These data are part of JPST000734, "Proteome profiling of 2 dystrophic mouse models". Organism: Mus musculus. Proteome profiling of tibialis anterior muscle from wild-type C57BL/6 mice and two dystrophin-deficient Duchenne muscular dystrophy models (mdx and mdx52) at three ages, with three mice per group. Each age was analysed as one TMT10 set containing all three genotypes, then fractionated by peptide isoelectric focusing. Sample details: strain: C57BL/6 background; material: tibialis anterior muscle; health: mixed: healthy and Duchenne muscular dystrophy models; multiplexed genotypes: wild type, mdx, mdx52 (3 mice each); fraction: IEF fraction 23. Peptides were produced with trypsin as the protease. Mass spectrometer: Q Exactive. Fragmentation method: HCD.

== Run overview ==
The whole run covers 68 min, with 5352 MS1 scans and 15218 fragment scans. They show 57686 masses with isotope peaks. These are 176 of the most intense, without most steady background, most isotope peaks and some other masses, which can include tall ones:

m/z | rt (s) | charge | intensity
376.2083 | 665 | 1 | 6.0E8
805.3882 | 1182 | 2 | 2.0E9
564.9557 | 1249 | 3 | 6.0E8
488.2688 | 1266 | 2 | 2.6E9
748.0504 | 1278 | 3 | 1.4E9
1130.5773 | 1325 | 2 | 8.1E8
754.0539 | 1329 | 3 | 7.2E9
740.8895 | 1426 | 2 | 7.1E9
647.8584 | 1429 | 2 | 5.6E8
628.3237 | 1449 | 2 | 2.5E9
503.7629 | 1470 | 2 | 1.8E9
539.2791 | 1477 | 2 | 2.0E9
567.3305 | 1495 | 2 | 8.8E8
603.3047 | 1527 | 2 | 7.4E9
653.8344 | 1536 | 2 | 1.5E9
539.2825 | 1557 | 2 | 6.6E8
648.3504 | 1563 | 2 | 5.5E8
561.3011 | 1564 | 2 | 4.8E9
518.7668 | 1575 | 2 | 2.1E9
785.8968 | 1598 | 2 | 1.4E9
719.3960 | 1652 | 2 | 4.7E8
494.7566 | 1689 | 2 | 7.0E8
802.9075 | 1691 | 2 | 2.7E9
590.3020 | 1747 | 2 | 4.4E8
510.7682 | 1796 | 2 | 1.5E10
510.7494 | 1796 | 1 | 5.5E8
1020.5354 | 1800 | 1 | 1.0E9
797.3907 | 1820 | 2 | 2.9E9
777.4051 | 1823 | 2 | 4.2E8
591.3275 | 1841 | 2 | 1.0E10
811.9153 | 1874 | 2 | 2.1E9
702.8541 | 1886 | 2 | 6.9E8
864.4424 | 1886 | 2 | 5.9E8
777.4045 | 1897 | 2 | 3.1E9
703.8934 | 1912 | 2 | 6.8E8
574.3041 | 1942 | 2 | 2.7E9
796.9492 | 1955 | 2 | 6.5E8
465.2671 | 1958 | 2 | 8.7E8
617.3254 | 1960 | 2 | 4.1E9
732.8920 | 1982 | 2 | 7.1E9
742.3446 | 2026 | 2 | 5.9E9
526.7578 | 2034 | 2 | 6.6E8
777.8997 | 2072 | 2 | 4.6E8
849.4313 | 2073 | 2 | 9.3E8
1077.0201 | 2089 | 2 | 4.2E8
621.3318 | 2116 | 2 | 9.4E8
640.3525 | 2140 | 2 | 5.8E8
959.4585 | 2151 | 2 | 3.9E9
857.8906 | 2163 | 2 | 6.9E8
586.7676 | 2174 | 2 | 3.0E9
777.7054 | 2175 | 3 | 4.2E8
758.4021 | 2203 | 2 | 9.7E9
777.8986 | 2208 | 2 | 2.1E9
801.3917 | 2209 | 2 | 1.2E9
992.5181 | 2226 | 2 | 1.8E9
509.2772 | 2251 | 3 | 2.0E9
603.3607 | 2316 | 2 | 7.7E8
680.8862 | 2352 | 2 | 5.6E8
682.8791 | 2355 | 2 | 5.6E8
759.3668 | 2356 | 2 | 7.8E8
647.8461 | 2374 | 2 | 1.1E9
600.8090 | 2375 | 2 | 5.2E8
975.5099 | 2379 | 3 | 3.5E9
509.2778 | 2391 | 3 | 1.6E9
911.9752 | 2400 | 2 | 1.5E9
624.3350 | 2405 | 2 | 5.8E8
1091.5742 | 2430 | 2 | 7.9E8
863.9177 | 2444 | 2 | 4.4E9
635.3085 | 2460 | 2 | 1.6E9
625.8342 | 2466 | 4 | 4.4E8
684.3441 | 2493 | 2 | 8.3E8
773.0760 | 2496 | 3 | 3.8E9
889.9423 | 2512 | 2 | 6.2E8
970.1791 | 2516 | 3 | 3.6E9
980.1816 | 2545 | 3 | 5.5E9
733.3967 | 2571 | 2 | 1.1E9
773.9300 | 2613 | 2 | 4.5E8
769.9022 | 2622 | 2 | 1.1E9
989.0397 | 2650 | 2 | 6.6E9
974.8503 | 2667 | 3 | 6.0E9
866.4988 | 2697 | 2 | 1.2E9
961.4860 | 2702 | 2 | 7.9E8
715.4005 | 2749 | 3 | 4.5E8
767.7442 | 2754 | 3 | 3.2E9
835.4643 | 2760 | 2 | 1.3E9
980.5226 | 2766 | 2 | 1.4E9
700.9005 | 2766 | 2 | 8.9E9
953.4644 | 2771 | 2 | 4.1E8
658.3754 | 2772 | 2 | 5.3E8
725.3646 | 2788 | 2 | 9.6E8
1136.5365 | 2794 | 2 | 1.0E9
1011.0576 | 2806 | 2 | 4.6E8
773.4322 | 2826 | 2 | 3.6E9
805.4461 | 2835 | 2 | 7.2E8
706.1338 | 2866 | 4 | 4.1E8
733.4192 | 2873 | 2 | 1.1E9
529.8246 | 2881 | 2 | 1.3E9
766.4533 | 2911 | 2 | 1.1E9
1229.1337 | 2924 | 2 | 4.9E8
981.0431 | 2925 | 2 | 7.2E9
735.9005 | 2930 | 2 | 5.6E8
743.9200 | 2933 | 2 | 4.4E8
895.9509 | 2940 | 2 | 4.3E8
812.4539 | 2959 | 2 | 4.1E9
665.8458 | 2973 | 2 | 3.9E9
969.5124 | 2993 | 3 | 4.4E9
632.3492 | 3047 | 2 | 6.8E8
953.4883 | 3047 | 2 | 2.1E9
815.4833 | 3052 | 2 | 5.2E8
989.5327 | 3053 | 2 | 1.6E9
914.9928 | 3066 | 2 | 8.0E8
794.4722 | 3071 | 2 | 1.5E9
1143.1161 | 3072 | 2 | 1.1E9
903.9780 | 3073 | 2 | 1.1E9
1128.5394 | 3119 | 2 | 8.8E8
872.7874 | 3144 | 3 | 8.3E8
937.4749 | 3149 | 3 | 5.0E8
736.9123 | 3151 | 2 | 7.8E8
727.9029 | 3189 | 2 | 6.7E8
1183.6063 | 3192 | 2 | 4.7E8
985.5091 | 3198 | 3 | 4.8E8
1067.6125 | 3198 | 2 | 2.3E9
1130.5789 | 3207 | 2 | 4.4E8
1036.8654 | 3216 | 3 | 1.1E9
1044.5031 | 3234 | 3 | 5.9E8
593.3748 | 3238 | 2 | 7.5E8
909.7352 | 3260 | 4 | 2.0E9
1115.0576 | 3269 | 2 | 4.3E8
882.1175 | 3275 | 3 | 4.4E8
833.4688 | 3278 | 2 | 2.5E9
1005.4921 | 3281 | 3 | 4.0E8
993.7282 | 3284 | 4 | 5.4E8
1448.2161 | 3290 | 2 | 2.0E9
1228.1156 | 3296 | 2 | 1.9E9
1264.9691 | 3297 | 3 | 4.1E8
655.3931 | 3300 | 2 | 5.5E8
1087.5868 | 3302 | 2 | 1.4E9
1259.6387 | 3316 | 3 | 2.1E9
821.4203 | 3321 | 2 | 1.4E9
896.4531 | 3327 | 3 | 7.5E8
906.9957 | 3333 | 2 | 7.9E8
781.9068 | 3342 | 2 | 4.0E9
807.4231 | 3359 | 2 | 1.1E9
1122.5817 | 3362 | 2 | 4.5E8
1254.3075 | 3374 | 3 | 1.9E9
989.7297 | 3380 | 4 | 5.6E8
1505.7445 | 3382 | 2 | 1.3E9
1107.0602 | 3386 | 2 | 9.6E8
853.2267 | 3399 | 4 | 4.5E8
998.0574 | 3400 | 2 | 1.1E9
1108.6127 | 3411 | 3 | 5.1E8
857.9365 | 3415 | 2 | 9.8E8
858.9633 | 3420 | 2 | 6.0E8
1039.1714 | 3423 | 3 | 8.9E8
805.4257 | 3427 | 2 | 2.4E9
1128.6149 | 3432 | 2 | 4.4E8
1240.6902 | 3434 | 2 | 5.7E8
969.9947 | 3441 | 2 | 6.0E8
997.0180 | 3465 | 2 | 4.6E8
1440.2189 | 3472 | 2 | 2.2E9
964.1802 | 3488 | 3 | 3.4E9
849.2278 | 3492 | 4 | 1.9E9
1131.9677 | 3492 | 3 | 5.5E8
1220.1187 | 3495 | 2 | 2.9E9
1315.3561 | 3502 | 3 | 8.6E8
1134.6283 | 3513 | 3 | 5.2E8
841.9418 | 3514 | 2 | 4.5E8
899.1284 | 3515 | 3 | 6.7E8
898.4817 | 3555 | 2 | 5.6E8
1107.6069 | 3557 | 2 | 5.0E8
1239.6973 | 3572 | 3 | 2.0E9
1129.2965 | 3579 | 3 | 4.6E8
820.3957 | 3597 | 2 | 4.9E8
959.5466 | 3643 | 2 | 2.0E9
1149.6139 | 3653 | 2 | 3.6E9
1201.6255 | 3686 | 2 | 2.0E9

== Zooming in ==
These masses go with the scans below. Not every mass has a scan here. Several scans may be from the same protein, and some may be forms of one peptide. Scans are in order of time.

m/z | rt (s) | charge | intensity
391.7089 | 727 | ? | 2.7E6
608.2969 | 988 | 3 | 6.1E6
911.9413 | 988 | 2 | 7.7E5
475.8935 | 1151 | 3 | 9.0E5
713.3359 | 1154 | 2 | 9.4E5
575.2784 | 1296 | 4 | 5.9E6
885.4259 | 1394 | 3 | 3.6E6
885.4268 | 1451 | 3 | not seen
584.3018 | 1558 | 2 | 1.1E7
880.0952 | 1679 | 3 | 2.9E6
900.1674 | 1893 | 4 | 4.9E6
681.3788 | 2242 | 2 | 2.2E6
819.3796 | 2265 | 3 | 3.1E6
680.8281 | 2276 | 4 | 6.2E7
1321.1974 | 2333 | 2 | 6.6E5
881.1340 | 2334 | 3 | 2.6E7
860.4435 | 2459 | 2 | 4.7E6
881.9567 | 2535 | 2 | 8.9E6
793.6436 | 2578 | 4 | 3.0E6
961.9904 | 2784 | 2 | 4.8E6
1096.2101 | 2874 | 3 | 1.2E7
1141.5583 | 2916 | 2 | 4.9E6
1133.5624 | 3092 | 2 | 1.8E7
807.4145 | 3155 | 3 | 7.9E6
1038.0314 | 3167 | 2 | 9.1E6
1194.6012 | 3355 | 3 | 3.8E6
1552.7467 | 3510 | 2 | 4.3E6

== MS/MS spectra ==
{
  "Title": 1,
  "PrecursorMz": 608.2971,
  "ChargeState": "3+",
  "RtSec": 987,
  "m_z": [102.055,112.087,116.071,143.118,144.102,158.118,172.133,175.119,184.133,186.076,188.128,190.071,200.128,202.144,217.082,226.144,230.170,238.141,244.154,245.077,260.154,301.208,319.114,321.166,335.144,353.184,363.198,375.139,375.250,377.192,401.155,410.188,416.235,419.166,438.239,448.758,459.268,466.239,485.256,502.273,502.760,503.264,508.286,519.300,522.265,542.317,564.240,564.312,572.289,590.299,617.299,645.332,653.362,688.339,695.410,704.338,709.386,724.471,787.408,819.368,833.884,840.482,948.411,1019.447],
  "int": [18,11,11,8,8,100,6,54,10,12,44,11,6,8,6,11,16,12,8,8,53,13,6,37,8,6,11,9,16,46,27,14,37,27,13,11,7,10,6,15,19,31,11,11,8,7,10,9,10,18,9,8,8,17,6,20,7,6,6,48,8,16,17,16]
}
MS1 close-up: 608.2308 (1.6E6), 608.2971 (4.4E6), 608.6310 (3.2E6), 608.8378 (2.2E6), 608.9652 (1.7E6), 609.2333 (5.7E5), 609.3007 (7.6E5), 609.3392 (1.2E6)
Rank 1: [TMT6plex]-ADSSNDEAVADTSRR
Estimated confidence: almost certain, 99%
Protein: Laminin subunit alpha-4 (Lama4, P97927)
Peak labels:
mz,ion
175.119,y1
260.154,y4^2
819.368,b6
416.235,b2
503.264,b3
704.338,b5
502.760,y9^2
590.299,b4
102.055,Imm-E
948.411,b7
688.339,y6-NH3
230.170,whole tag
1019.447,b8
502.273,y4-NH3
438.239,y8^2
301.208,b1
112.087,Imm-R-NH3
519.300,y4
572.289,b4-H2O
617.299,y11^2
787.408,y7-NH3
485.256,b3-H2O
353.184,y6^2

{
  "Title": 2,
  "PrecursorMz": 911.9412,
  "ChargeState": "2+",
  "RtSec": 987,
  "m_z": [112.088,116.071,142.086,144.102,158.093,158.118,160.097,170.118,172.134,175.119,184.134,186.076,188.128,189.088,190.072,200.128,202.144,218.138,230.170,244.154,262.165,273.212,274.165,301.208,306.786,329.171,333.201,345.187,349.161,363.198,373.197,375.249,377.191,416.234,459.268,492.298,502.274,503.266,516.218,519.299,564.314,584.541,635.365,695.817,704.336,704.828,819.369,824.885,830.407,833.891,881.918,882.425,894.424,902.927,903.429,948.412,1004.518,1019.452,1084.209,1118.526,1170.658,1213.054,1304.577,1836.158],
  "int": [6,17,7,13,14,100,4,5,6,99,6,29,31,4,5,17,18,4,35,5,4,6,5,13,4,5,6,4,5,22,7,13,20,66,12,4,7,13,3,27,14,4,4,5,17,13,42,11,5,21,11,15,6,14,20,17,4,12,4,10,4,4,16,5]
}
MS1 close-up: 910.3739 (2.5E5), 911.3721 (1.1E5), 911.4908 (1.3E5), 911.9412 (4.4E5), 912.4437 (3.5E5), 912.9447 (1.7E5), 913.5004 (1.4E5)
Same neutral mass as scan 1, at another charge and at about the same time. Shared peaks include scan 1's b2, b3, b5, b6, b7, b8, y1 and y4.
Rank 1: [TMT6plex]-ADSSNDEAVADTSRR
Estimated confidence: almost certain, 99%
Protein: Laminin subunit alpha-4 (Lama4, P97927)
Peak labels:
mz,ion
175.119,y1
416.234,b2
819.369,b6
230.170,whole tag
519.299,y4
903.429,p-NH3^2
948.412,b7
704.336,b5
1304.577,b11
158.093,y1-NH3
902.927,p-H2O^2
301.208,b1
503.266,b3
1019.452,b8
824.885,b14^2
1118.526,b9
502.274,y4-NH3
112.088,Imm-R-NH3
273.212,a1
695.817,y13-NH3^2
1004.518,y9
189.088,TS internal
345.187,TSR internal

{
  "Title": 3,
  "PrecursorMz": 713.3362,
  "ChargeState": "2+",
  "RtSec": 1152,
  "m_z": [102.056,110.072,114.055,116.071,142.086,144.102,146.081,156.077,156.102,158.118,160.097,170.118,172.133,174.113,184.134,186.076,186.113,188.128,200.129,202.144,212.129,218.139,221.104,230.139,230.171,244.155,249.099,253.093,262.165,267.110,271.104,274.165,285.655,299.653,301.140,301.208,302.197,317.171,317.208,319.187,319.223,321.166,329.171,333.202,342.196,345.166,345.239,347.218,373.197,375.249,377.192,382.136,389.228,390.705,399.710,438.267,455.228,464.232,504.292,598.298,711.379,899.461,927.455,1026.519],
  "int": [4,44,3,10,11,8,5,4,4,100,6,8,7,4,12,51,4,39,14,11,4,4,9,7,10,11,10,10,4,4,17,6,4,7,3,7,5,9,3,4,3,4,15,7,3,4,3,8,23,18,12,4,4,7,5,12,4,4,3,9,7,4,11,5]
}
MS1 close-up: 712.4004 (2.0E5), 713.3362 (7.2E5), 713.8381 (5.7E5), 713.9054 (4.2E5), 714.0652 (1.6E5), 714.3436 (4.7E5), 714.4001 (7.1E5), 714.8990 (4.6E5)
Rank 1: [TMT6plex]-AHC[Carbamidomethyl]LSEVEHD
Estimated confidence: almost certain, 99%
Protein: Albumin (Alb, P07724)
Peak labels:
mz,ion
110.072,Imm-H
271.104,y2
438.267,b2
927.455,b6
230.171,whole tag
253.093,y2-H2O
598.298,b3
390.705,b5-H2O^2
301.208,b1
711.379,b4
1026.519,b7
399.710,b5^2
382.136,y3-H2O
464.232,b6^2
455.228,b6-H2O^2
102.056,Imm-E
899.461,a6

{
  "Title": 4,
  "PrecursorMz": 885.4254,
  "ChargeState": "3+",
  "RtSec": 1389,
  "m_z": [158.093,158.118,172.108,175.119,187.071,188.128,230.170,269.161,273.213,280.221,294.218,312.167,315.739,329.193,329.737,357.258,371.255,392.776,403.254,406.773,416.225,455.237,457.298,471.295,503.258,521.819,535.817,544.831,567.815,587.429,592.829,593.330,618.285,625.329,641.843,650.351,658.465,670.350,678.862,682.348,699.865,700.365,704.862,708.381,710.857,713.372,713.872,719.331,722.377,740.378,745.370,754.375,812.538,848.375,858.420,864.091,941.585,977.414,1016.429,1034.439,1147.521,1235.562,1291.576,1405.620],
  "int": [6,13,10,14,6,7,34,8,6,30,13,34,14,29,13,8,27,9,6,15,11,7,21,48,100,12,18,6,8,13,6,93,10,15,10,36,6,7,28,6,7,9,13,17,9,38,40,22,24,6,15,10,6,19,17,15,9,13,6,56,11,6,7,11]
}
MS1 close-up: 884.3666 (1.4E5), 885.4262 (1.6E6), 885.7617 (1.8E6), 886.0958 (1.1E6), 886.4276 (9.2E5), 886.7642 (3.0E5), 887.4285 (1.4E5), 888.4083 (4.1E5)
Rank 1: [TMT6plex]-K[TMT6plex]AM[Oxidation]AEEDNGSIGEETDSSPGR
Estimated confidence: almost certain, 99%
Protein: Stromal interaction molecule 1 (Stim1, P70302)
Peak labels:
mz,ion
503.258,y5
1034.439,y10
312.167,y3-NH3
230.170,whole tag
329.193,y3
719.331,y7
848.375,y8
625.329,b7^2
864.091,p-CH4SO^3
745.370,b10-H2O^2
175.119,y1
294.218,b1^2
329.737,b2^2
587.429,b1
977.414,y9
1405.620,y14
416.225,y4
1147.521,y11
754.375,b10^2
618.285,y6
710.857,b9^2
941.585,b5-CH4SO
567.815,b6^2
1291.576,y13
682.348,b8^2
1016.429,y10-H2O
812.538,b4-CH4SO
158.093,y1-NH3
658.465,b2
187.071,GE internal
403.254,b3^2

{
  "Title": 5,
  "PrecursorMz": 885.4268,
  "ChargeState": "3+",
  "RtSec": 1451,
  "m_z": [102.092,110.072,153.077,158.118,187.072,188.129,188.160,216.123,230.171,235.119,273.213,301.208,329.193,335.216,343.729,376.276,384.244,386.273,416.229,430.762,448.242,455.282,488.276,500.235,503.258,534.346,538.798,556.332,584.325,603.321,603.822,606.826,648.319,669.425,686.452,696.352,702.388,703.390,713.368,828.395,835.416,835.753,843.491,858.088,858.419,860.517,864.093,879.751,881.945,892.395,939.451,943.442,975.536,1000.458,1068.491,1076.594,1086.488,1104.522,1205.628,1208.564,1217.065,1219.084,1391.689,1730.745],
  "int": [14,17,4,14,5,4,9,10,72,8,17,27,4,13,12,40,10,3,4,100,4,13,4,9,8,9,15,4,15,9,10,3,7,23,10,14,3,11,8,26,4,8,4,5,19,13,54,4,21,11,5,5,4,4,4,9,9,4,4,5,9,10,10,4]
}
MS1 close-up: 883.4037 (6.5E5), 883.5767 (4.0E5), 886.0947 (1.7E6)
Rank 1: [TMT6plex]-AM[Oxidation]AEEDNGSIGEETDSSPGRK[TMT6plex]
Estimated confidence: almost certain, 99%
Protein: Stromal interaction molecule 1 (Stim1, P70302)
Peak labels:
mz,ion
430.762,y6^2
230.171,whole tag
864.093,p-CH4SO^3
376.276,y1
301.208,b1
828.395,b6-CH4SO
669.425,y4-NH3
881.945,y15^2
273.213,a1
538.798,y8^2
584.325,b4-CH4SO
696.352,y11^2
860.517,y6
455.282,b3-CH4SO
335.216,y4-NH3^2
343.729,y4^2
892.395,b6
686.452,y4
384.244,b2-CH4SO
603.822,y9^2 isotope
1391.689,y11
603.321,y9^2
1076.594,y8
1086.488,b9-CH4SO
713.368,b5-CH4SO
648.319,b4
939.451,y16^2
187.072,GE internal
843.491,y6-NH3
975.536,y7
488.276,y7^2
1205.628,y9
879.751,p-NH3^3
1730.745,b15-CH4SO
448.242,b2
1068.491,y18^2

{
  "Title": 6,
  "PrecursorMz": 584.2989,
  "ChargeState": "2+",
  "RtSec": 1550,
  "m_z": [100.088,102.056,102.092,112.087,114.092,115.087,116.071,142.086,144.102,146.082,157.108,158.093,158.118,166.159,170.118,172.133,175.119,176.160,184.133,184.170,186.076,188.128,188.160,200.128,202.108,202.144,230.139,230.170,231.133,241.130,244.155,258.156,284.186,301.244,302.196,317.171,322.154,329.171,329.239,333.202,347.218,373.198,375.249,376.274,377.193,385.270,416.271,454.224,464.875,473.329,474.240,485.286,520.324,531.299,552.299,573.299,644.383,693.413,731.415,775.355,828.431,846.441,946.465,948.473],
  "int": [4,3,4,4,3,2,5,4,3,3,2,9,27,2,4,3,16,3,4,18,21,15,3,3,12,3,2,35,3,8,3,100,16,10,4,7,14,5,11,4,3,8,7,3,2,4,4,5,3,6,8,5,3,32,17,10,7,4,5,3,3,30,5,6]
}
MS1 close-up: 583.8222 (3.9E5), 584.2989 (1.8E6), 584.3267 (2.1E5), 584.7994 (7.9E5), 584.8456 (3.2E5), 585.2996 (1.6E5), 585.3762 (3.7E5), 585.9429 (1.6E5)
Rank 1: [TMT6plex]-VSDLSDM[Oxidation]R
Estimated confidence: almost certain, 99%
Protein: RB1-inducible coiled-coil protein 1 (Rb1cc1, Q9ESK9)
Peak labels:
mz,ion
258.156,y2-CH4SO
230.170,whole tag
531.299,b3
846.441,b6
552.299,p-CH4SO^2
175.119,y1
322.154,y2
329.239,b1
301.244,a1
573.299,y5-CH4SO
158.093,y1-NH3
644.383,b4
731.415,b5
416.271,b2
112.087,Imm-R-NH3
775.355,y7-CH4SO
828.431,b6-H2O
157.108,y1-H2O

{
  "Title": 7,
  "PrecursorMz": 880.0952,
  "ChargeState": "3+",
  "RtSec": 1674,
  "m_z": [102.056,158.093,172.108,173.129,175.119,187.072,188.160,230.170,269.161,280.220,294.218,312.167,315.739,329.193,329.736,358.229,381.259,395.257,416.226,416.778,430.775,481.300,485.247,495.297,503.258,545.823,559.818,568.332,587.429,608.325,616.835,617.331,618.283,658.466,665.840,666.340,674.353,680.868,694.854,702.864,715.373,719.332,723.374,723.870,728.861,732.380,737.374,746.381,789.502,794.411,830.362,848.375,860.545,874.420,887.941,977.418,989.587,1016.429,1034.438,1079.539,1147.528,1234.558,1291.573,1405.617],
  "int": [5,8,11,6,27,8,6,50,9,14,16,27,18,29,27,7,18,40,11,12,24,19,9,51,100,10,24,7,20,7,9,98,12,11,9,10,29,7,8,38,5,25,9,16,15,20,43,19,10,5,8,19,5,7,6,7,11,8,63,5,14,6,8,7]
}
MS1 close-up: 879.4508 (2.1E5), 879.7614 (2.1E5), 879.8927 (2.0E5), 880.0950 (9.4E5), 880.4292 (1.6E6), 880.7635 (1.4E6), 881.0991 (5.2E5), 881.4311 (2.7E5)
Against scan 4, the neutral mass is about 15.99 Da lighter. The peaks in common include that scan's y6, y7, y8, y9, y10, y11, y13 and y14. Moved by the same mass, divided by the ion's charge: that scan's b3^2 to 395.257, b6^2 to 559.818, b7^2 to 617.331, b8^2 to 674.353, b9^2 to 702.864.
Rank 1: [TMT6plex]-K[TMT6plex]AMAEEDNGSIGEETDSSPGR
Estimated confidence: almost certain, 99%
Protein: Stromal interaction molecule 1 (Stim1, P70302)
Peak labels:
mz,ion
503.258,y5
617.331,b7^2
1034.438,y10
495.297,b5^2
230.170,whole tag
737.374,b10-H2O^2
395.257,b3^2
702.864,b9^2
674.353,b8^2
329.193,y3
175.119,y1
329.736,b2^2
312.167,y3-NH3
719.332,y7
559.818,b6^2
430.775,b4^2
587.429,b1
746.381,b10^2
848.375,y8
294.218,b1^2
1147.528,y11
618.283,y6
658.466,b2
989.587,b5
416.226,y4
789.502,b3
666.340,b8-NH3^2 isotope
485.247,y5-H2O
665.840,b8-NH3^2
1016.429,y10-H2O
187.072,GE internal
830.362,y8-H2O
158.093,y1-NH3
1291.573,y13
1405.617,y14
977.418,y9
874.420,p-NH3^3
608.325,b7-H2O^2
1234.558,y12
860.545,b4
794.411,b11-NH3^2
102.056,Imm-E

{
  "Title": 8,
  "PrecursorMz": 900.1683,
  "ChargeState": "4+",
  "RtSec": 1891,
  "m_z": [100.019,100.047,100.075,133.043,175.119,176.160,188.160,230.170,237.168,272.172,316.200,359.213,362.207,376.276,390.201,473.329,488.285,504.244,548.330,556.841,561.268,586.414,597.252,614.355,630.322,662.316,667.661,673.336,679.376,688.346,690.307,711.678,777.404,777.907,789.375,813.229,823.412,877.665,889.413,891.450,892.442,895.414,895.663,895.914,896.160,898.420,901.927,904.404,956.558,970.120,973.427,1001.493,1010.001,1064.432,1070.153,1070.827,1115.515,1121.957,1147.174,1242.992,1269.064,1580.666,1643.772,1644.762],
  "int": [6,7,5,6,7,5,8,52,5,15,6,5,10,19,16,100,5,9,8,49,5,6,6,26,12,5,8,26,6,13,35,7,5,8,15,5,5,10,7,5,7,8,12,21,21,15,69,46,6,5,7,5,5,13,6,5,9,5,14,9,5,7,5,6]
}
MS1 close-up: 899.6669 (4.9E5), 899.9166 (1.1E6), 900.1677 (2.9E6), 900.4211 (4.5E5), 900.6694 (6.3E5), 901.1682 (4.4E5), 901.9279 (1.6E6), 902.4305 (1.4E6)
Rank 1: [TMT6plex]-C[Carbamidomethyl]NGEVDC[Carbamidomethyl]ITGEDESRC[Carbamidomethyl]EEDRQQNIPK[TMT6plex] via the M+1 peak
Estimated confidence: almost certain, 99%
Protein: Complement factor I (Cfi, Q61129)
Peak labels:
mz,ion
473.329,y2
230.170,whole tag
556.841,y7^2
904.404,b6
690.307,b4
614.355,y8^2
673.336,y14^3
895.914,p-NH3^4 isotope
896.160,p-NH3^4 2nd isotope
376.276,y1
390.201,b1
898.420,y20^3
789.375,b5
1064.432,b7
630.322,y13^3
895.663,p-NH3^4
362.207,a1
1242.992,b19^2
504.244,b2
895.414,p-H2O^4
548.330,y7-NH3^2
711.678,y15^3
133.043,Imm-C(cam)
586.414,y3
237.168,y2^2
662.316,a4
561.268,b3
823.412,y11^2

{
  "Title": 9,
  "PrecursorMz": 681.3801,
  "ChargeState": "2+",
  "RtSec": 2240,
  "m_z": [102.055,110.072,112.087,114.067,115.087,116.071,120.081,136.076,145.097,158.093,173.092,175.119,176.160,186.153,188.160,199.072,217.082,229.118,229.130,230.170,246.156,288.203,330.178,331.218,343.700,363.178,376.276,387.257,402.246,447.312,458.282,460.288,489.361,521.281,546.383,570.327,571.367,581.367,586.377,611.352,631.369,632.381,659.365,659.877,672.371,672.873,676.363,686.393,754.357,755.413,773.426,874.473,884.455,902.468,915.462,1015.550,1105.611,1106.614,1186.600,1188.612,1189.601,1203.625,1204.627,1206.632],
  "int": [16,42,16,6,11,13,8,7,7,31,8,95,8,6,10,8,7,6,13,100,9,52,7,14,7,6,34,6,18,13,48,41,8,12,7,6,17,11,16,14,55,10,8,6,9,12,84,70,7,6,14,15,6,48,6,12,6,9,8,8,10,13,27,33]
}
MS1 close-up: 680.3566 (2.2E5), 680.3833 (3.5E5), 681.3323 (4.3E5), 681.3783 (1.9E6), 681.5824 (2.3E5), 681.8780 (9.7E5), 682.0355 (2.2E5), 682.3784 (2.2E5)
Rank 1: [TMT6plex]-K[Succinyl]LDSELTAR
Estimated confidence: highly likely, 90%
Protein: Protein diaphanous homolog 1 (Diaph1, Q5DTQ4)
Peak labels:
mz,ion
230.170,whole tag
175.119,y1
676.363,y6
686.393,b3
458.282,b1
902.468,b5
460.288,y4
158.093,y1-NH3
571.367,b2
112.087,Imm-R-NH3
102.055,Imm-E
874.473,a5
773.426,b4
229.130,y2-NH3
1015.550,b6
672.873,p-H2O^2 isotope
672.371,p-H2O^2
246.156,y2
173.092,TA internal
199.072,SE-H2O internal
330.178,y3-NH3
217.082,SE internal
145.097,TA-CO internal
229.118,LD internal
884.455,b5-H2O
755.413,b4-H2O

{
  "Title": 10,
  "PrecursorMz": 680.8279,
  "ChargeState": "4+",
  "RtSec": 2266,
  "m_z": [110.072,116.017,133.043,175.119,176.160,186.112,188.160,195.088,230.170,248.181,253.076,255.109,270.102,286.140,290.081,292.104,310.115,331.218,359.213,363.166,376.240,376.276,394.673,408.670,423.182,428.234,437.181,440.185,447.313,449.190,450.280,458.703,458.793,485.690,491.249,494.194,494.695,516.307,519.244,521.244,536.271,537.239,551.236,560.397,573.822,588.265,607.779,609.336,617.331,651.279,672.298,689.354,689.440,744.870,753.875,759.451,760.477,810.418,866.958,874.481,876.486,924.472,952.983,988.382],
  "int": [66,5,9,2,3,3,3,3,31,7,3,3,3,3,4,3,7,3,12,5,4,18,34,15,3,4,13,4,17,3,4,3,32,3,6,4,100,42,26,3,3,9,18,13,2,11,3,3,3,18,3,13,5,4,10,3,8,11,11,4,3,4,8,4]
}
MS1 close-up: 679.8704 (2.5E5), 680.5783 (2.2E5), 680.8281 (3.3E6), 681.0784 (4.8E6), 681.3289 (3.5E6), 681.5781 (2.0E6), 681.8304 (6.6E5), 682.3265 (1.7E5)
Rank 1: [TMT6plex]-EC[Carbamidomethyl]C[Carbamidomethyl]HGDLLEC[Carbamidomethyl]ADDRAELAK[TMT6plex]
Estimated confidence: almost certain, 99%
Protein: Albumin (Alb, P07724)
Peak labels:
mz,ion
494.695,b6^2
110.072,Imm-H
516.307,y7^2
458.793,y6^2
230.170,whole tag
519.244,b2
551.236,b7^2
376.276,y1
651.279,a3
447.313,y2
408.670,b4^2
689.354,y10^2
560.397,y3
437.181,b5^2
359.213,b1
810.418,y12^2
866.958,y13^2
753.875,y11^2
133.043,Imm-C(cam)
760.477,y5
952.983,y15^2
310.115,HGD internal
491.249,a2
689.440,y4
988.382,b6
290.081,EC[Carbamidomethyl] internal
924.472,y14^2
744.870,y11-H2O^2
450.280,y6-NH3^2
672.298,b9^2
607.779,b8^2
331.218,a1
195.088,HG internal
286.140,GDL internal
485.690,b6-H2O^2
609.336,y9^2
573.822,y8^2

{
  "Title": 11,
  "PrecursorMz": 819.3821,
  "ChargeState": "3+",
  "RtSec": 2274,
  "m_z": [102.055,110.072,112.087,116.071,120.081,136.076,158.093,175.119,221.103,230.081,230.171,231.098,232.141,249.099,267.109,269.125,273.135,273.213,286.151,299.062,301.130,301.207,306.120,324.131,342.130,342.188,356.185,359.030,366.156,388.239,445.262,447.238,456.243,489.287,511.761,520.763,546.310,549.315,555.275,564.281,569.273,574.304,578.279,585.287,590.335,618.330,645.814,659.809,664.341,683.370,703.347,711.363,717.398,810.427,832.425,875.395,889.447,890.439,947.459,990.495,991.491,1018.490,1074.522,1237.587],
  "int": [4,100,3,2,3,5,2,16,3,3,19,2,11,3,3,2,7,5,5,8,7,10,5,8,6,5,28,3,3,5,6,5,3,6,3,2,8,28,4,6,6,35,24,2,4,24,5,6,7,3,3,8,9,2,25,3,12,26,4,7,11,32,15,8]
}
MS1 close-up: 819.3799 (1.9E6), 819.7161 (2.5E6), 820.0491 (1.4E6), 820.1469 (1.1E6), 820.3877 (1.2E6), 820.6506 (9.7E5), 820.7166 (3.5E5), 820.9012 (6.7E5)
Rank 1: [TMT6plex]-ASTEVDGEHYM[Oxidation]TPEDFVQR
Estimated confidence: almost certain, 99%
Protein: Electrogenic aspartate/glutamate antiporter SLC25A12, mitochondrial (Slc25a12, Q8BH59)
Peak labels:
mz,ion
110.072,Imm-H
1018.490,b8
549.315,y4
890.439,y7
832.425,b6
578.279,b9^2
618.330,b4
230.171,whole tag
175.119,y1
1074.522,y9-CH4SO
889.447,b7
991.491,y8
301.207,b1
717.398,b5
324.131,GEH internal
1237.587,y10-CH4SO
990.495,a8
273.135,HY-CO internal
664.341,y5
301.130,HY internal
342.130,PED internal
569.273,b9-H2O^2
489.287,b3
659.809,b10^2
388.239,b2
306.120,GEH-H2O internal
273.213,a1
136.076,Imm-Y
286.151,y2-NH3
102.055,Imm-E
590.335,a4
120.081,Imm-F
267.109,EH internal
112.087,Imm-R-NH3
249.099,EH-H2O internal
158.093,y1-NH3
231.098,TE internal

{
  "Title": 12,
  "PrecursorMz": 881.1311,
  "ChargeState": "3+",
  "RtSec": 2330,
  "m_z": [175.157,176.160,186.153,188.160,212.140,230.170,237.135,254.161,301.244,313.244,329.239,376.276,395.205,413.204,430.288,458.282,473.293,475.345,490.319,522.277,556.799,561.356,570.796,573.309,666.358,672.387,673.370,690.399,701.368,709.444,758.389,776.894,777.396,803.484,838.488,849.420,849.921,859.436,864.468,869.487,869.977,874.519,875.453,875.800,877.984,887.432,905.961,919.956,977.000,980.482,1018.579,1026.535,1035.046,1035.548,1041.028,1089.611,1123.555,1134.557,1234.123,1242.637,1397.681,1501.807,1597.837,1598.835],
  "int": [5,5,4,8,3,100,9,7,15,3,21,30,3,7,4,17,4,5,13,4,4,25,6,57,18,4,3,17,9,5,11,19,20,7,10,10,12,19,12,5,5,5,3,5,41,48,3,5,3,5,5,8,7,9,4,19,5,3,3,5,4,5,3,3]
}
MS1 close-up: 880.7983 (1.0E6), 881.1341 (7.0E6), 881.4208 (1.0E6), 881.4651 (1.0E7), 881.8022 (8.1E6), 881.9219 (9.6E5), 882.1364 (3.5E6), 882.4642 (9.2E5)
Rank 1: [TMT6plex]-VEDQGEPRPSLDAGSAIEANK[TMT6plex]
Estimated confidence: almost certain, 99%
Protein: Isoform 2 of Sarcalumenin (Srl, Q7TQ48-1)
Peak labels:
mz,ion
230.170,whole tag
573.309,b3
887.432,b6
877.984,y15^2
376.276,y1
561.356,y3
329.239,b1
777.396,b12^2 isotope
776.894,b12^2
1089.611,y9
859.436,a6
666.358,PRPSLD internal
690.399,y4
458.282,b2
301.244,a1
490.319,y2
758.389,b5
1035.548,y18^2 isotope
701.368,b4
1026.535,y18-NH3^2
254.161,PR internal
413.204,PSLD internal
803.484,y5
1035.046,y18^2
570.796,b8^2
919.956,b16^2
1018.579,y8
874.519,y6
1501.807,y13
1123.555,b8-NH3
430.288,a2
473.293,y2-NH3
1041.028,b18^2
672.387,y4-H2O
875.453,p-NH3^3
673.370,y4-NH3

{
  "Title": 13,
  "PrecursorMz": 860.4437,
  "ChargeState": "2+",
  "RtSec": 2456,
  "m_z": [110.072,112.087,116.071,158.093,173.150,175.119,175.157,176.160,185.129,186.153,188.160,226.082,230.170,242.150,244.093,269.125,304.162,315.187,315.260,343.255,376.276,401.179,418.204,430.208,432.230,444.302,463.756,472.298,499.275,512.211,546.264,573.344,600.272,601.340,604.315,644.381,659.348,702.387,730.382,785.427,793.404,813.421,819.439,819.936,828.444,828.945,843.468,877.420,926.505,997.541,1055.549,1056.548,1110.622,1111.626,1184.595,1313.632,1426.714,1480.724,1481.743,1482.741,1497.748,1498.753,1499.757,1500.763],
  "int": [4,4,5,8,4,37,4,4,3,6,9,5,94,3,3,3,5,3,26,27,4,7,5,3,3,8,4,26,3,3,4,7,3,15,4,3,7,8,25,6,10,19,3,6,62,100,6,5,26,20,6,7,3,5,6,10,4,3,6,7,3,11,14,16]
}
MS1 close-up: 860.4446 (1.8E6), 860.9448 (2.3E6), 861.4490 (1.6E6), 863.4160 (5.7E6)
Rank 1: [TMT6plex]-IEEEM[Oxidation]LALQNER
Estimated confidence: almost certain, 99%
Protein: Serine/threonine-protein kinase TAO1 (Taok1, Q5F2E8)
Peak labels:
mz,ion
828.945,p-CH4SO^2 isotope
230.170,whole tag
828.444,p-CH4SO^2
175.119,y1
343.255,b1
472.298,b2
926.505,y8-CH4SO
315.260,a1
730.382,b4
997.541,b7-CH4SO
813.421,b5-CH4SO
601.340,b3
1313.632,y11-CH4SO
444.302,a2
158.093,y1-NH3
702.387,a4
573.344,a3
401.179,y3-NH3
1056.548,y9-CH4SO isotope
659.348,y5
1184.595,y10-CH4SO
843.468,y7
1055.549,y9-CH4SO
304.162,y2
1111.626,b8-CH4SO isotope
877.420,b5
418.204,y3
546.264,y4
112.087,Imm-R-NH3
1110.622,b8-CH4SO

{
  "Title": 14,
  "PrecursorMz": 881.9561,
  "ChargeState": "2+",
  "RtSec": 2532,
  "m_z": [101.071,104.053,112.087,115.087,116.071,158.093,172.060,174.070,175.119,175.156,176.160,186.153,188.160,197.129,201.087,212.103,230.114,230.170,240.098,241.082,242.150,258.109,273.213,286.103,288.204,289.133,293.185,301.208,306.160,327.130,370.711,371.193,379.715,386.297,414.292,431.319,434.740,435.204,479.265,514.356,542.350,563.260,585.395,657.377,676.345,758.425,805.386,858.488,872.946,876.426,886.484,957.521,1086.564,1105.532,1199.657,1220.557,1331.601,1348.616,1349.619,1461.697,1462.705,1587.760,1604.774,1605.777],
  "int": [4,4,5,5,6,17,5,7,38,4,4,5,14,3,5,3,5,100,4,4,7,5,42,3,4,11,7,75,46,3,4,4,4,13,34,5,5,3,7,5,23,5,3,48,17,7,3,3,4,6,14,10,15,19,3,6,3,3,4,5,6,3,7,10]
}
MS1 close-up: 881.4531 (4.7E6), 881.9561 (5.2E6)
Rank 1: [TMT6plex]-ALQDTQAEIQEMR via the M+1 peak
Estimated confidence: almost certain, 99%
Protein: Syncoilin (Sync, Q9EPM5)
Peak labels:
mz,ion
230.170,whole tag
301.208,b1
657.377,b4
306.160,y2
273.213,a1
175.119,y1
414.292,b2
542.350,b3
1105.532,y9
158.093,y1-NH3
676.345,y5
1086.564,b8
886.484,b6
386.297,a2
289.133,y2-NH3
957.521,b7
242.150,LQ internal
758.425,b5
1462.705,y12 isotope
876.426,y7
1220.557,y10
258.109,QE internal
112.087,Imm-R-NH3
230.114,TQ internal
514.356,a3
1461.697,y12
201.087,AE internal
563.260,y4
240.098,QE-H2O internal
371.193,EIQ internal
104.053,Imm-M
101.071,Imm-Q
1349.619,y11 isotope
872.946,p-NH3^2
212.103,TQ-H2O internal
1348.616,y11
805.386,y6
1199.657,b9
858.488,a6
1331.601,y11-NH3
435.204,y3

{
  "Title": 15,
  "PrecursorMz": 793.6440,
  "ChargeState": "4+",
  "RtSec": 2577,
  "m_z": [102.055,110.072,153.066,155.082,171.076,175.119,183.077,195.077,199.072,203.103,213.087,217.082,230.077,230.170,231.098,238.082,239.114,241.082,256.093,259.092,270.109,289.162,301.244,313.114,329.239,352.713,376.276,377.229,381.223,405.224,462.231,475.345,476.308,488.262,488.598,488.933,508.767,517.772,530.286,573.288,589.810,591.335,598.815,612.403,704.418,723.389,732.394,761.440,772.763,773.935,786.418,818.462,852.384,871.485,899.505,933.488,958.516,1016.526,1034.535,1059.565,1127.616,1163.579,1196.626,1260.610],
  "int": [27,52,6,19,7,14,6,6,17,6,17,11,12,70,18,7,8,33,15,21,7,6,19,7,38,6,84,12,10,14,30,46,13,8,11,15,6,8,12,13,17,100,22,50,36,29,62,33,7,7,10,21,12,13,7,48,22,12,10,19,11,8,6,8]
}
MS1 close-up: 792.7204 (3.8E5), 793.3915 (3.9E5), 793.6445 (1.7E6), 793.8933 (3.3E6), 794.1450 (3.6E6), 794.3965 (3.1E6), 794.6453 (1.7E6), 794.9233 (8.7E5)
Rank 1: [TMT6plex]-VFDLGGDTEEEATDPGLHTSGSDHVK[TMT6plex]
Estimated confidence: almost certain, 99%
Protein: F-box/WD repeat-containing protein 5 (Fbxw5, Q9QXW2)
Peak labels:
mz,ion
591.335,b3
376.276,y1
230.170,whole tag
732.394,y12^2
110.072,Imm-H
612.403,y3
933.488,b7
475.345,y2
329.239,b1
704.418,b4
761.440,b5
241.082,EE-H2O internal
723.389,y12-H2O^2
102.055,Imm-E
958.516,y7
598.815,y9^2
818.462,b6
259.092,EE internal
155.082,PG internal
1059.565,y8
301.244,a1
231.098,TE internal
589.810,y9-H2O^2
199.072,DT-H2O internal
213.087,DP internal
488.933,y12^3 isotope
405.224,PGLH internal
871.485,y6
476.308,b2
1016.526,b8-H2O
530.286,y8^2
230.077,GGD internal
488.598,y12^3
217.082,DT internal
1034.535,b8
1163.579,b9
239.114,HT internal
270.109,DPG internal
203.103,TE-CO internal
1196.626,y9

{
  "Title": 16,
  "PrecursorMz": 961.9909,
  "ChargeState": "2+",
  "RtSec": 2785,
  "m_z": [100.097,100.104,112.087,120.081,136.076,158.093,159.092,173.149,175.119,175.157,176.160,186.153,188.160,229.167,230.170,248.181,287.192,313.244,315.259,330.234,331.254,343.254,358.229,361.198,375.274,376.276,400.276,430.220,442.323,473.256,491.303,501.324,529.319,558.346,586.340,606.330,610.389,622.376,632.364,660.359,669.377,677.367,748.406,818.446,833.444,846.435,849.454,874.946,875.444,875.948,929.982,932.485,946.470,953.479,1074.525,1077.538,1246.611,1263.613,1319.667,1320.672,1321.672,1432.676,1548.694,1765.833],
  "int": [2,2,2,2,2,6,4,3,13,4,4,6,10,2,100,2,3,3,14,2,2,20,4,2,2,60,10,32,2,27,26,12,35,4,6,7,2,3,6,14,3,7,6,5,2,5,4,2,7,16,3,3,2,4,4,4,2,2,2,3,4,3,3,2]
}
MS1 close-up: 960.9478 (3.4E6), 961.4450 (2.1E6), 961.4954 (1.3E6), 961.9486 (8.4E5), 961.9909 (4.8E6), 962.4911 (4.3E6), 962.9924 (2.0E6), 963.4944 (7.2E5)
Rank 1: [TMT6plex]-LGEMWNNTAADDK[TMT6plex]
Estimated confidence: almost certain, 99%
Protein: High mobility group protein B1 (Hmgb1, P63158)
Peak labels:
mz,ion
230.170,whole tag
376.276,y1
529.319,b3
491.303,y2
343.254,b1
660.359,b4
315.259,a1
501.324,a3
400.276,b2
677.367,y4
606.330,y3
632.364,a4
748.406,y5
818.446,a5
846.435,b5
953.479,p-NH3^2
1074.525,b7
849.454,y6
159.092,Imm-W
1077.538,y8
1432.676,b11
1246.611,b9
1263.613,y9
946.470,y7-NH3

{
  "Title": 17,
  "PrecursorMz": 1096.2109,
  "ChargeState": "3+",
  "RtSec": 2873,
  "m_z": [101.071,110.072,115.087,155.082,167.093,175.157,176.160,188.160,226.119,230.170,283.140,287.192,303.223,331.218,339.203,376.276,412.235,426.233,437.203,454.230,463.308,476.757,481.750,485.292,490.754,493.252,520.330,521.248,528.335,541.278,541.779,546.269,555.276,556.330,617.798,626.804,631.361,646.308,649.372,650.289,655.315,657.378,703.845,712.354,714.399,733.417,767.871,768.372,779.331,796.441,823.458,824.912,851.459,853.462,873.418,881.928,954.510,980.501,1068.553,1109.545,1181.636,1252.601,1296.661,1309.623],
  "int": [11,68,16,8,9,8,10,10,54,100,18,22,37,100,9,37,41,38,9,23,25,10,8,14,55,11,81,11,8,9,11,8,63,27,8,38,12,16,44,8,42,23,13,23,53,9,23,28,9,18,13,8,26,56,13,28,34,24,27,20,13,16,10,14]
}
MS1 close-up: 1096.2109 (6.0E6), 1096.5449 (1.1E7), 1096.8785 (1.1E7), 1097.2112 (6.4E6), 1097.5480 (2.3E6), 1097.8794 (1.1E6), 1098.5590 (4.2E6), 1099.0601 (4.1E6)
Rank 1: [TMT6plex]-TPGATGHEEE[Methyl]GPQLDVEDLNTGFEGSK[TMT6plex]
Estimated confidence: highly likely, 90%
Protein: Isoform 2 of Sarcalumenin (Srl, Q7TQ48-1)
Peak labels:
mz,ion
230.170,whole tag
331.218,b1
520.330,y3
110.072,Imm-H
555.276,b9^2
853.462,y6
490.754,b8^2
226.119,PQ internal
714.399,b6
649.372,y4
655.315,b11^2
626.804,b10^2
426.233,b7^2
376.276,y1
303.223,a1
954.510,y7
768.372,b13^2 isotope
881.928,b15^2
556.330,b4
1068.553,y8
851.459,b7
463.308,y2
980.501,b8
657.378,b5
454.230,PQLD internal
767.871,b13^2
1109.545,b9
796.441,y5
283.140,GPQ internal
1252.601,b10
646.308,b11-H2O^2
485.292,b3
1309.623,b11
823.458,a7
1181.636,y9
703.845,b12^2
873.418,b15-NH3^2
631.361,y4-H2O
521.248,PGATGH internal
101.071,Imm-Q
1296.661,y10
339.203,PQL internal
617.798,b10-H2O^2
546.269,b9-H2O^2
481.750,b8-H2O^2
155.082,PG internal
528.335,a4

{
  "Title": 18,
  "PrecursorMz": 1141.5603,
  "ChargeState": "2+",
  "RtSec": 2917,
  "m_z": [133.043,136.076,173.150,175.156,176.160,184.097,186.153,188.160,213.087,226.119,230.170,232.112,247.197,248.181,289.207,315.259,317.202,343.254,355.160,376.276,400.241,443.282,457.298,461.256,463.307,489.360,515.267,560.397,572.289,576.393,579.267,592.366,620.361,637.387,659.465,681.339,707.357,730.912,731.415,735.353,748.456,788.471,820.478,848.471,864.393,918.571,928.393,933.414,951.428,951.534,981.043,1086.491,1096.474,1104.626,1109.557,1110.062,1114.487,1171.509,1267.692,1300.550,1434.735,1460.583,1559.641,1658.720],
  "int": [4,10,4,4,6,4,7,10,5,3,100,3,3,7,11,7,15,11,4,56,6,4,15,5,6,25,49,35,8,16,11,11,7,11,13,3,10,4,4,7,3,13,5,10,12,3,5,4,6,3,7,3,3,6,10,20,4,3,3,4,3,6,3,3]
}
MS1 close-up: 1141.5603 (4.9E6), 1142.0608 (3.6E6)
Rank 1: [TMT6plex]-SM[Oxidation]DGYESYGEC[Carbamidomethyl]VVALK[TMT6plex]
Estimated confidence: almost certain, 99%
Protein: Phosphatidylinositol 3,4,5-trisphosphate 5-phosphatase 2 (Inppl1, Q6P549)
Peak labels:
mz,ion
230.170,whole tag
376.276,y1
515.267,b3-CH4SO
560.397,y3
489.360,y2
1110.062,p-CH4SO^2 isotope
317.202,b1
659.465,y4
864.393,b6-CH4SO
579.267,b3
289.207,a1
1109.557,p-CH4SO^2
136.076,Imm-Y
572.289,b4-CH4SO
735.353,b5-CH4SO
1104.626,y8
951.428,b7-CH4SO
400.241,b2-CH4SO
1460.583,b11-CH4SO
928.393,b6
1300.550,b10-CH4SO
133.043,Imm-C(cam)
1114.487,b8-CH4SO
918.571,y6
1267.692,y9
1658.720,b13-CH4SO
1171.509,b9-CH4SO

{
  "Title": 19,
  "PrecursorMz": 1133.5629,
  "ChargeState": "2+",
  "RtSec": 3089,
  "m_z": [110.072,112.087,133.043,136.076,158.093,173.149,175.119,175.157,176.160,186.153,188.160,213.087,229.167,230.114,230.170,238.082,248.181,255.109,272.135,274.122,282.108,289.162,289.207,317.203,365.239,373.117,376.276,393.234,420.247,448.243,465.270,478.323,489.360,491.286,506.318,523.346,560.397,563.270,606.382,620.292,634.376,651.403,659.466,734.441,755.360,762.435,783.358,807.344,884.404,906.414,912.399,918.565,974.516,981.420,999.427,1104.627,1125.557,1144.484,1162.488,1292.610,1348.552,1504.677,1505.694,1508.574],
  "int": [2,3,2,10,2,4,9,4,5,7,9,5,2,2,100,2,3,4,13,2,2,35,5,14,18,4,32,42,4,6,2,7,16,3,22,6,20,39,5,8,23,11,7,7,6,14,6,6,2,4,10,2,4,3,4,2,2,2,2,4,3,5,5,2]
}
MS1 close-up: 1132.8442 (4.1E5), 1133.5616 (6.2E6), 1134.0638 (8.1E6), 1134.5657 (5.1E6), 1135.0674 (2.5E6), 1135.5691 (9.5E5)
Against scan 18, the neutral mass is about 15.99 Da lighter. Shared peaks include scan 18's b1, y1, y2, y3, y4, y6 and y8. Shifted by that mass: that scan's b3 to 563.270, b6 to 912.399.
Rank 1: [TMT6plex]-SMDGYESYGEC[Carbamidomethyl]VVALK[TMT6plex]
Estimated confidence: almost certain, 99%
Protein: Phosphatidylinositol 3,4,5-trisphosphate 5-phosphatase 2 (Inppl1, Q6P549)
Peak labels:
mz,ion
230.170,whole tag
563.270,b3
376.276,y1
560.397,y3
489.360,y2
317.203,b1
136.076,Imm-Y
912.399,b6
620.292,b4
659.466,y4
448.243,b2
755.360,a5
783.358,b5
289.207,a1
420.247,a2
999.427,b7
981.420,b7-H2O
1348.552,b10
884.404,a6
1104.627,y8
1162.488,b8
918.565,y6
133.043,Imm-C(cam)
1144.484,b8-H2O

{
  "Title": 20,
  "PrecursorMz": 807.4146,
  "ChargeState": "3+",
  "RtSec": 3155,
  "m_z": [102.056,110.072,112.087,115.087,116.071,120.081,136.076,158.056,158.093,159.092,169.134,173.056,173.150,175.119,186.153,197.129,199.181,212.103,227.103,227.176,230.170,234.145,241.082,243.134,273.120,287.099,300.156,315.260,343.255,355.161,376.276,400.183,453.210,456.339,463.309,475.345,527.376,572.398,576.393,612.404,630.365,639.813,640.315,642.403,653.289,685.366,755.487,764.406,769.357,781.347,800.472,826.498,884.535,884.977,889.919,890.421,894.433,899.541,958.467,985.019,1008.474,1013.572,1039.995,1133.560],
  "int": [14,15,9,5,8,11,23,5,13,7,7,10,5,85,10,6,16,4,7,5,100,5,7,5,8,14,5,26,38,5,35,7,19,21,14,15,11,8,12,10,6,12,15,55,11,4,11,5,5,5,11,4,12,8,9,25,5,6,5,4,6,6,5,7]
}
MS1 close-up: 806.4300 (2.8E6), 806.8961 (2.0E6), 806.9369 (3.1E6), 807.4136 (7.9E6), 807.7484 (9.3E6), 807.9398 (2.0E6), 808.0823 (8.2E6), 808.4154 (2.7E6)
Rank 1: [TMT6plex]-ILADLEEENRNLQAEYDR
Estimated confidence: almost certain, 99%
Protein: Dystrophin (Dmd, P11531)
Peak labels:
mz,ion
230.170,whole tag
175.119,y1
642.403,b4
343.255,b1
315.260,a1
136.076,Imm-Y
456.339,b2
453.210,y3
640.315,y10^2 isotope
102.056,Imm-E
158.093,y1-NH3
884.535,b6
639.813,y10^2
527.376,b3
653.289,y5
755.487,b5
889.919,y14^2
112.087,Imm-R-NH3
273.120,y2-NH3
1008.474,y8
1013.572,b7
894.433,y7
243.134,LE internal
300.156,LAD internal
781.347,y6

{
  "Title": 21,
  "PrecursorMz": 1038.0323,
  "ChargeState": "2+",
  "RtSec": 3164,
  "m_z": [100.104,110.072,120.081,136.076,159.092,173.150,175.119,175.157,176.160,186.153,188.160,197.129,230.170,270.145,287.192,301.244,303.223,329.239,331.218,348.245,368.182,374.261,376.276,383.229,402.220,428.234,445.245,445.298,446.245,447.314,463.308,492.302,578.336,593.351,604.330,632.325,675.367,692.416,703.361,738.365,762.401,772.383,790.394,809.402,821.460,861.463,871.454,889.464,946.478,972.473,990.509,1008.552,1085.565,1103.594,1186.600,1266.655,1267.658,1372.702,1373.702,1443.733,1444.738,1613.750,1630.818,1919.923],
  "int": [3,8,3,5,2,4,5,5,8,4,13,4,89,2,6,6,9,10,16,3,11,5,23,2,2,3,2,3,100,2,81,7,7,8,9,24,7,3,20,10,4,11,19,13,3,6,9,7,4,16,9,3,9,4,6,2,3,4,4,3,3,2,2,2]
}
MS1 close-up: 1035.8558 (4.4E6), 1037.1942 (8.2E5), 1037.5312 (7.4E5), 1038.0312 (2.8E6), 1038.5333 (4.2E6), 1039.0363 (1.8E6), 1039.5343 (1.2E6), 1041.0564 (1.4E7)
Rank 1: [TMT6plex]-TDWASVTLYAC[Carbamidomethyl]DSK[TMT6plex]
Estimated confidence: almost certain, 99%
Protein: Macrophage mannose receptor 1 (Mrc1, Q61830)
Peak labels:
mz,ion
446.245,b2
230.170,whole tag
463.308,y2
632.325,b3
376.276,y1
703.361,b4
790.394,b5
972.473,y6
331.218,b1
809.402,y5
772.383,b5-H2O
738.365,y4
604.330,a3
871.454,b6-H2O
990.509,b7
303.223,a1
675.367,a4
578.336,y3
889.464,b6
1186.600,y8
861.463,a6
136.076,Imm-Y
1373.702,y10 isotope
1372.702,y10
1103.594,b8
762.401,a5
428.234,b2-H2O
1444.738,y11 isotope
1443.733,y11
445.298,y2-H2O
1267.658,y9-H2O
1266.655,b9
159.092,Imm-W

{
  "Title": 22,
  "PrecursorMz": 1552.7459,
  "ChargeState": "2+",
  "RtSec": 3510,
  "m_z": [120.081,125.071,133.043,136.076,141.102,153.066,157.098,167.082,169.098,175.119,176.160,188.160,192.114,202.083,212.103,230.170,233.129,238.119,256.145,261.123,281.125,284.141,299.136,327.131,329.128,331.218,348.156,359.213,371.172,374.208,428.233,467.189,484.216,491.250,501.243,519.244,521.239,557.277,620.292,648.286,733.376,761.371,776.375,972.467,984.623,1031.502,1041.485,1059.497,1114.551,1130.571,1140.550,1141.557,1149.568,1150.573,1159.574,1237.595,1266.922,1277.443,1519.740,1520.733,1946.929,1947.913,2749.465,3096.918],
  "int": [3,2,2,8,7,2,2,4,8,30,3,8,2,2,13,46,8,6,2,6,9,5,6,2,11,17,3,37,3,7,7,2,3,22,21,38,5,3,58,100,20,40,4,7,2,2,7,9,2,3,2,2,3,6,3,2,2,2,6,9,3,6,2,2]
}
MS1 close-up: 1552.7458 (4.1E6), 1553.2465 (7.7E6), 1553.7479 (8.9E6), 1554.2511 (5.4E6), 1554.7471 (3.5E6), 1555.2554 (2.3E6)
Rank 1: [TMT6plex]-EC[Carbamidomethyl]ELPNSVPAC[Carbamidomethyl]VPWSPYLFQPNDR
Estimated confidence: almost certain, 99%
Protein: Complement factor I (Cfi, Q61129)
Peak labels:
mz,ion
648.286,b3
620.292,a3
230.170,whole tag
761.371,b4
519.244,b2
359.213,b1
175.119,y1
491.250,a2
501.243,y4
733.376,a4
331.218,a1
212.103,PN internal
329.128,PAC[Carbamidomethyl] internal
1059.497,b7
281.125,PNS-H2O internal
1520.733,y12 isotope
233.129,PY-CO internal
169.098,PA internal
136.076,Imm-Y
1041.485,b7-H2O
141.102,PA-CO internal
374.208,PYL internal
972.467,b6
261.123,PY internal
1519.740,y12
299.136,PNS internal
284.141,PW internal
776.375,y6
371.172,PWS internal
1149.568,y9
120.081,Imm-F
1946.929,y16
484.216,y4-NH3
348.156,SPY internal
133.043,Imm-C(cam)
256.145,PW-CO internal
327.131,PND internal
1141.557,b8-H2O isotope
202.083,NS internal
1140.550,b8-H2O
1031.502,a7

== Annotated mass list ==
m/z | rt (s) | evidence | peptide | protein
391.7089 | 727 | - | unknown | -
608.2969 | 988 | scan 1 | [TMT6plex]-ADSSNDEAVADTSRR | Lama4
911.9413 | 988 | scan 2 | [TMT6plex]-ADSSNDEAVADTSRR | Lama4
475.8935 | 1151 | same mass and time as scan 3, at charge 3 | [TMT6plex]-AHC[Carbamidomethyl]LSEVEHD | Alb
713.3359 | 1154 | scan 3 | [TMT6plex]-AHC[Carbamidomethyl]LSEVEHD | Alb
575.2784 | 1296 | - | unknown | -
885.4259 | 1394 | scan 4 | [TMT6plex]-K[TMT6plex]AM[Oxidation]AEEDNGSIGEETDSSPGR | Stim1
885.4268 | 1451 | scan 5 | [TMT6plex]-AM[Oxidation]AEEDNGSIGEETDSSPGRK[TMT6plex] | Stim1
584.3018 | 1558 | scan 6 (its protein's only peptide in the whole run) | [TMT6plex]-VSDLSDM[Oxidation]R | Rb1cc1 (rests on one peptide)
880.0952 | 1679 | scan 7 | [TMT6plex]-K[TMT6plex]AMAEEDNGSIGEETDSSPGR | Stim1
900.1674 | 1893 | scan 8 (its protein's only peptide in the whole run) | [TMT6plex]-C[Carbamidomethyl]NGEVDC[Carbamidomethyl]ITGEDESRC[Carbamidomethyl]EEDRQQNIPK[TMT6plex] via the M+1 peak | Cfi (rests on one peptide)
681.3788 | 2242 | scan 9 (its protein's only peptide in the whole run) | [TMT6plex]-K[Succinyl]LDSELTAR | Diaph1 (rests on one peptide)
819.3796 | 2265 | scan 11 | [TMT6plex]-ASTEVDGEHYM[Oxidation]TPEDFVQR | Slc25a12
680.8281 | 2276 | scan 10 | [TMT6plex]-EC[Carbamidomethyl]C[Carbamidomethyl]HGDLLEC[Carbamidomethyl]ADDRAELAK[TMT6plex] | Alb
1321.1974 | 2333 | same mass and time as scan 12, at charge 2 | [TMT6plex]-VEDQGEPRPSLDAGSAIEANK[TMT6plex] | Srl
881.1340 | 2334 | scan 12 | [TMT6plex]-VEDQGEPRPSLDAGSAIEANK[TMT6plex] | Srl
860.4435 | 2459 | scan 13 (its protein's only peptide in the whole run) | [TMT6plex]-IEEEM[Oxidation]LALQNER | Taok1 (rests on one peptide)
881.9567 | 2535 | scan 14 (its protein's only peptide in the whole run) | [TMT6plex]-ALQDTQAEIQEMR via the M+1 peak | Sync (rests on one peptide)
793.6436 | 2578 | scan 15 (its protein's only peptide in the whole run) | [TMT6plex]-VFDLGGDTEEEATDPGLHTSGSDHVK[TMT6plex] | Fbxw5 (rests on one peptide)
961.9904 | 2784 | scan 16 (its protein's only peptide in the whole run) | [TMT6plex]-LGEMWNNTAADDK[TMT6plex] | Hmgb1 (rests on one peptide)
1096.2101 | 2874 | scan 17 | [TMT6plex]-TPGATGHEEE[Methyl]GPQLDVEDLNTGFEGSK[TMT6plex] | Srl
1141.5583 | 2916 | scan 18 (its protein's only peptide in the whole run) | [TMT6plex]-SM[Oxidation]DGYESYGEC[Carbamidomethyl]VVALK[TMT6plex] | Inppl1 (rests on one peptide)
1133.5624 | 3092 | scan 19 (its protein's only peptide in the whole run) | [TMT6plex]-SMDGYESYGEC[Carbamidomethyl]VVALK[TMT6plex] | Inppl1 (rests on one peptide)
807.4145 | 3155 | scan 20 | [TMT6plex]-ILADLEEENRNLQAEYDR | Dmd
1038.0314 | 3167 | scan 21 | [TMT6plex]-TDWASVTLYAC[Carbamidomethyl]DSK[TMT6plex] | Mrc1
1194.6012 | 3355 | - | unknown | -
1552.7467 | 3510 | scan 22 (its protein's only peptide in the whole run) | [TMT6plex]-EC[Carbamidomethyl]ELPNSVPAC[Carbamidomethyl]VPWSPYLFQPNDR | Cfi (rests on one peptide)

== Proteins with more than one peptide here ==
- Scans 3 and 10: 2 peptides of Albumin (Alb, P07724). These scans cover residues 268-286 and 311-320 of its 608 residues.
- Scans 4, 5 and 7: 2 peptides of Stromal interaction molecule 1 (Stim1, P70302). These scans cover residues 651-672 of its 685 residues.
- Scans 8 and 22: 2 peptides of Complement factor I (Cfi, Q61129). These scans cover residues 283-308 and 463-486 of its 603 residues.
- Scans 12 and 17: 2 peptides of Isoform 2 of Sarcalumenin (Srl, Q7TQ48-1). These scans cover residues 308-328 and 407-433 of its 910 residues.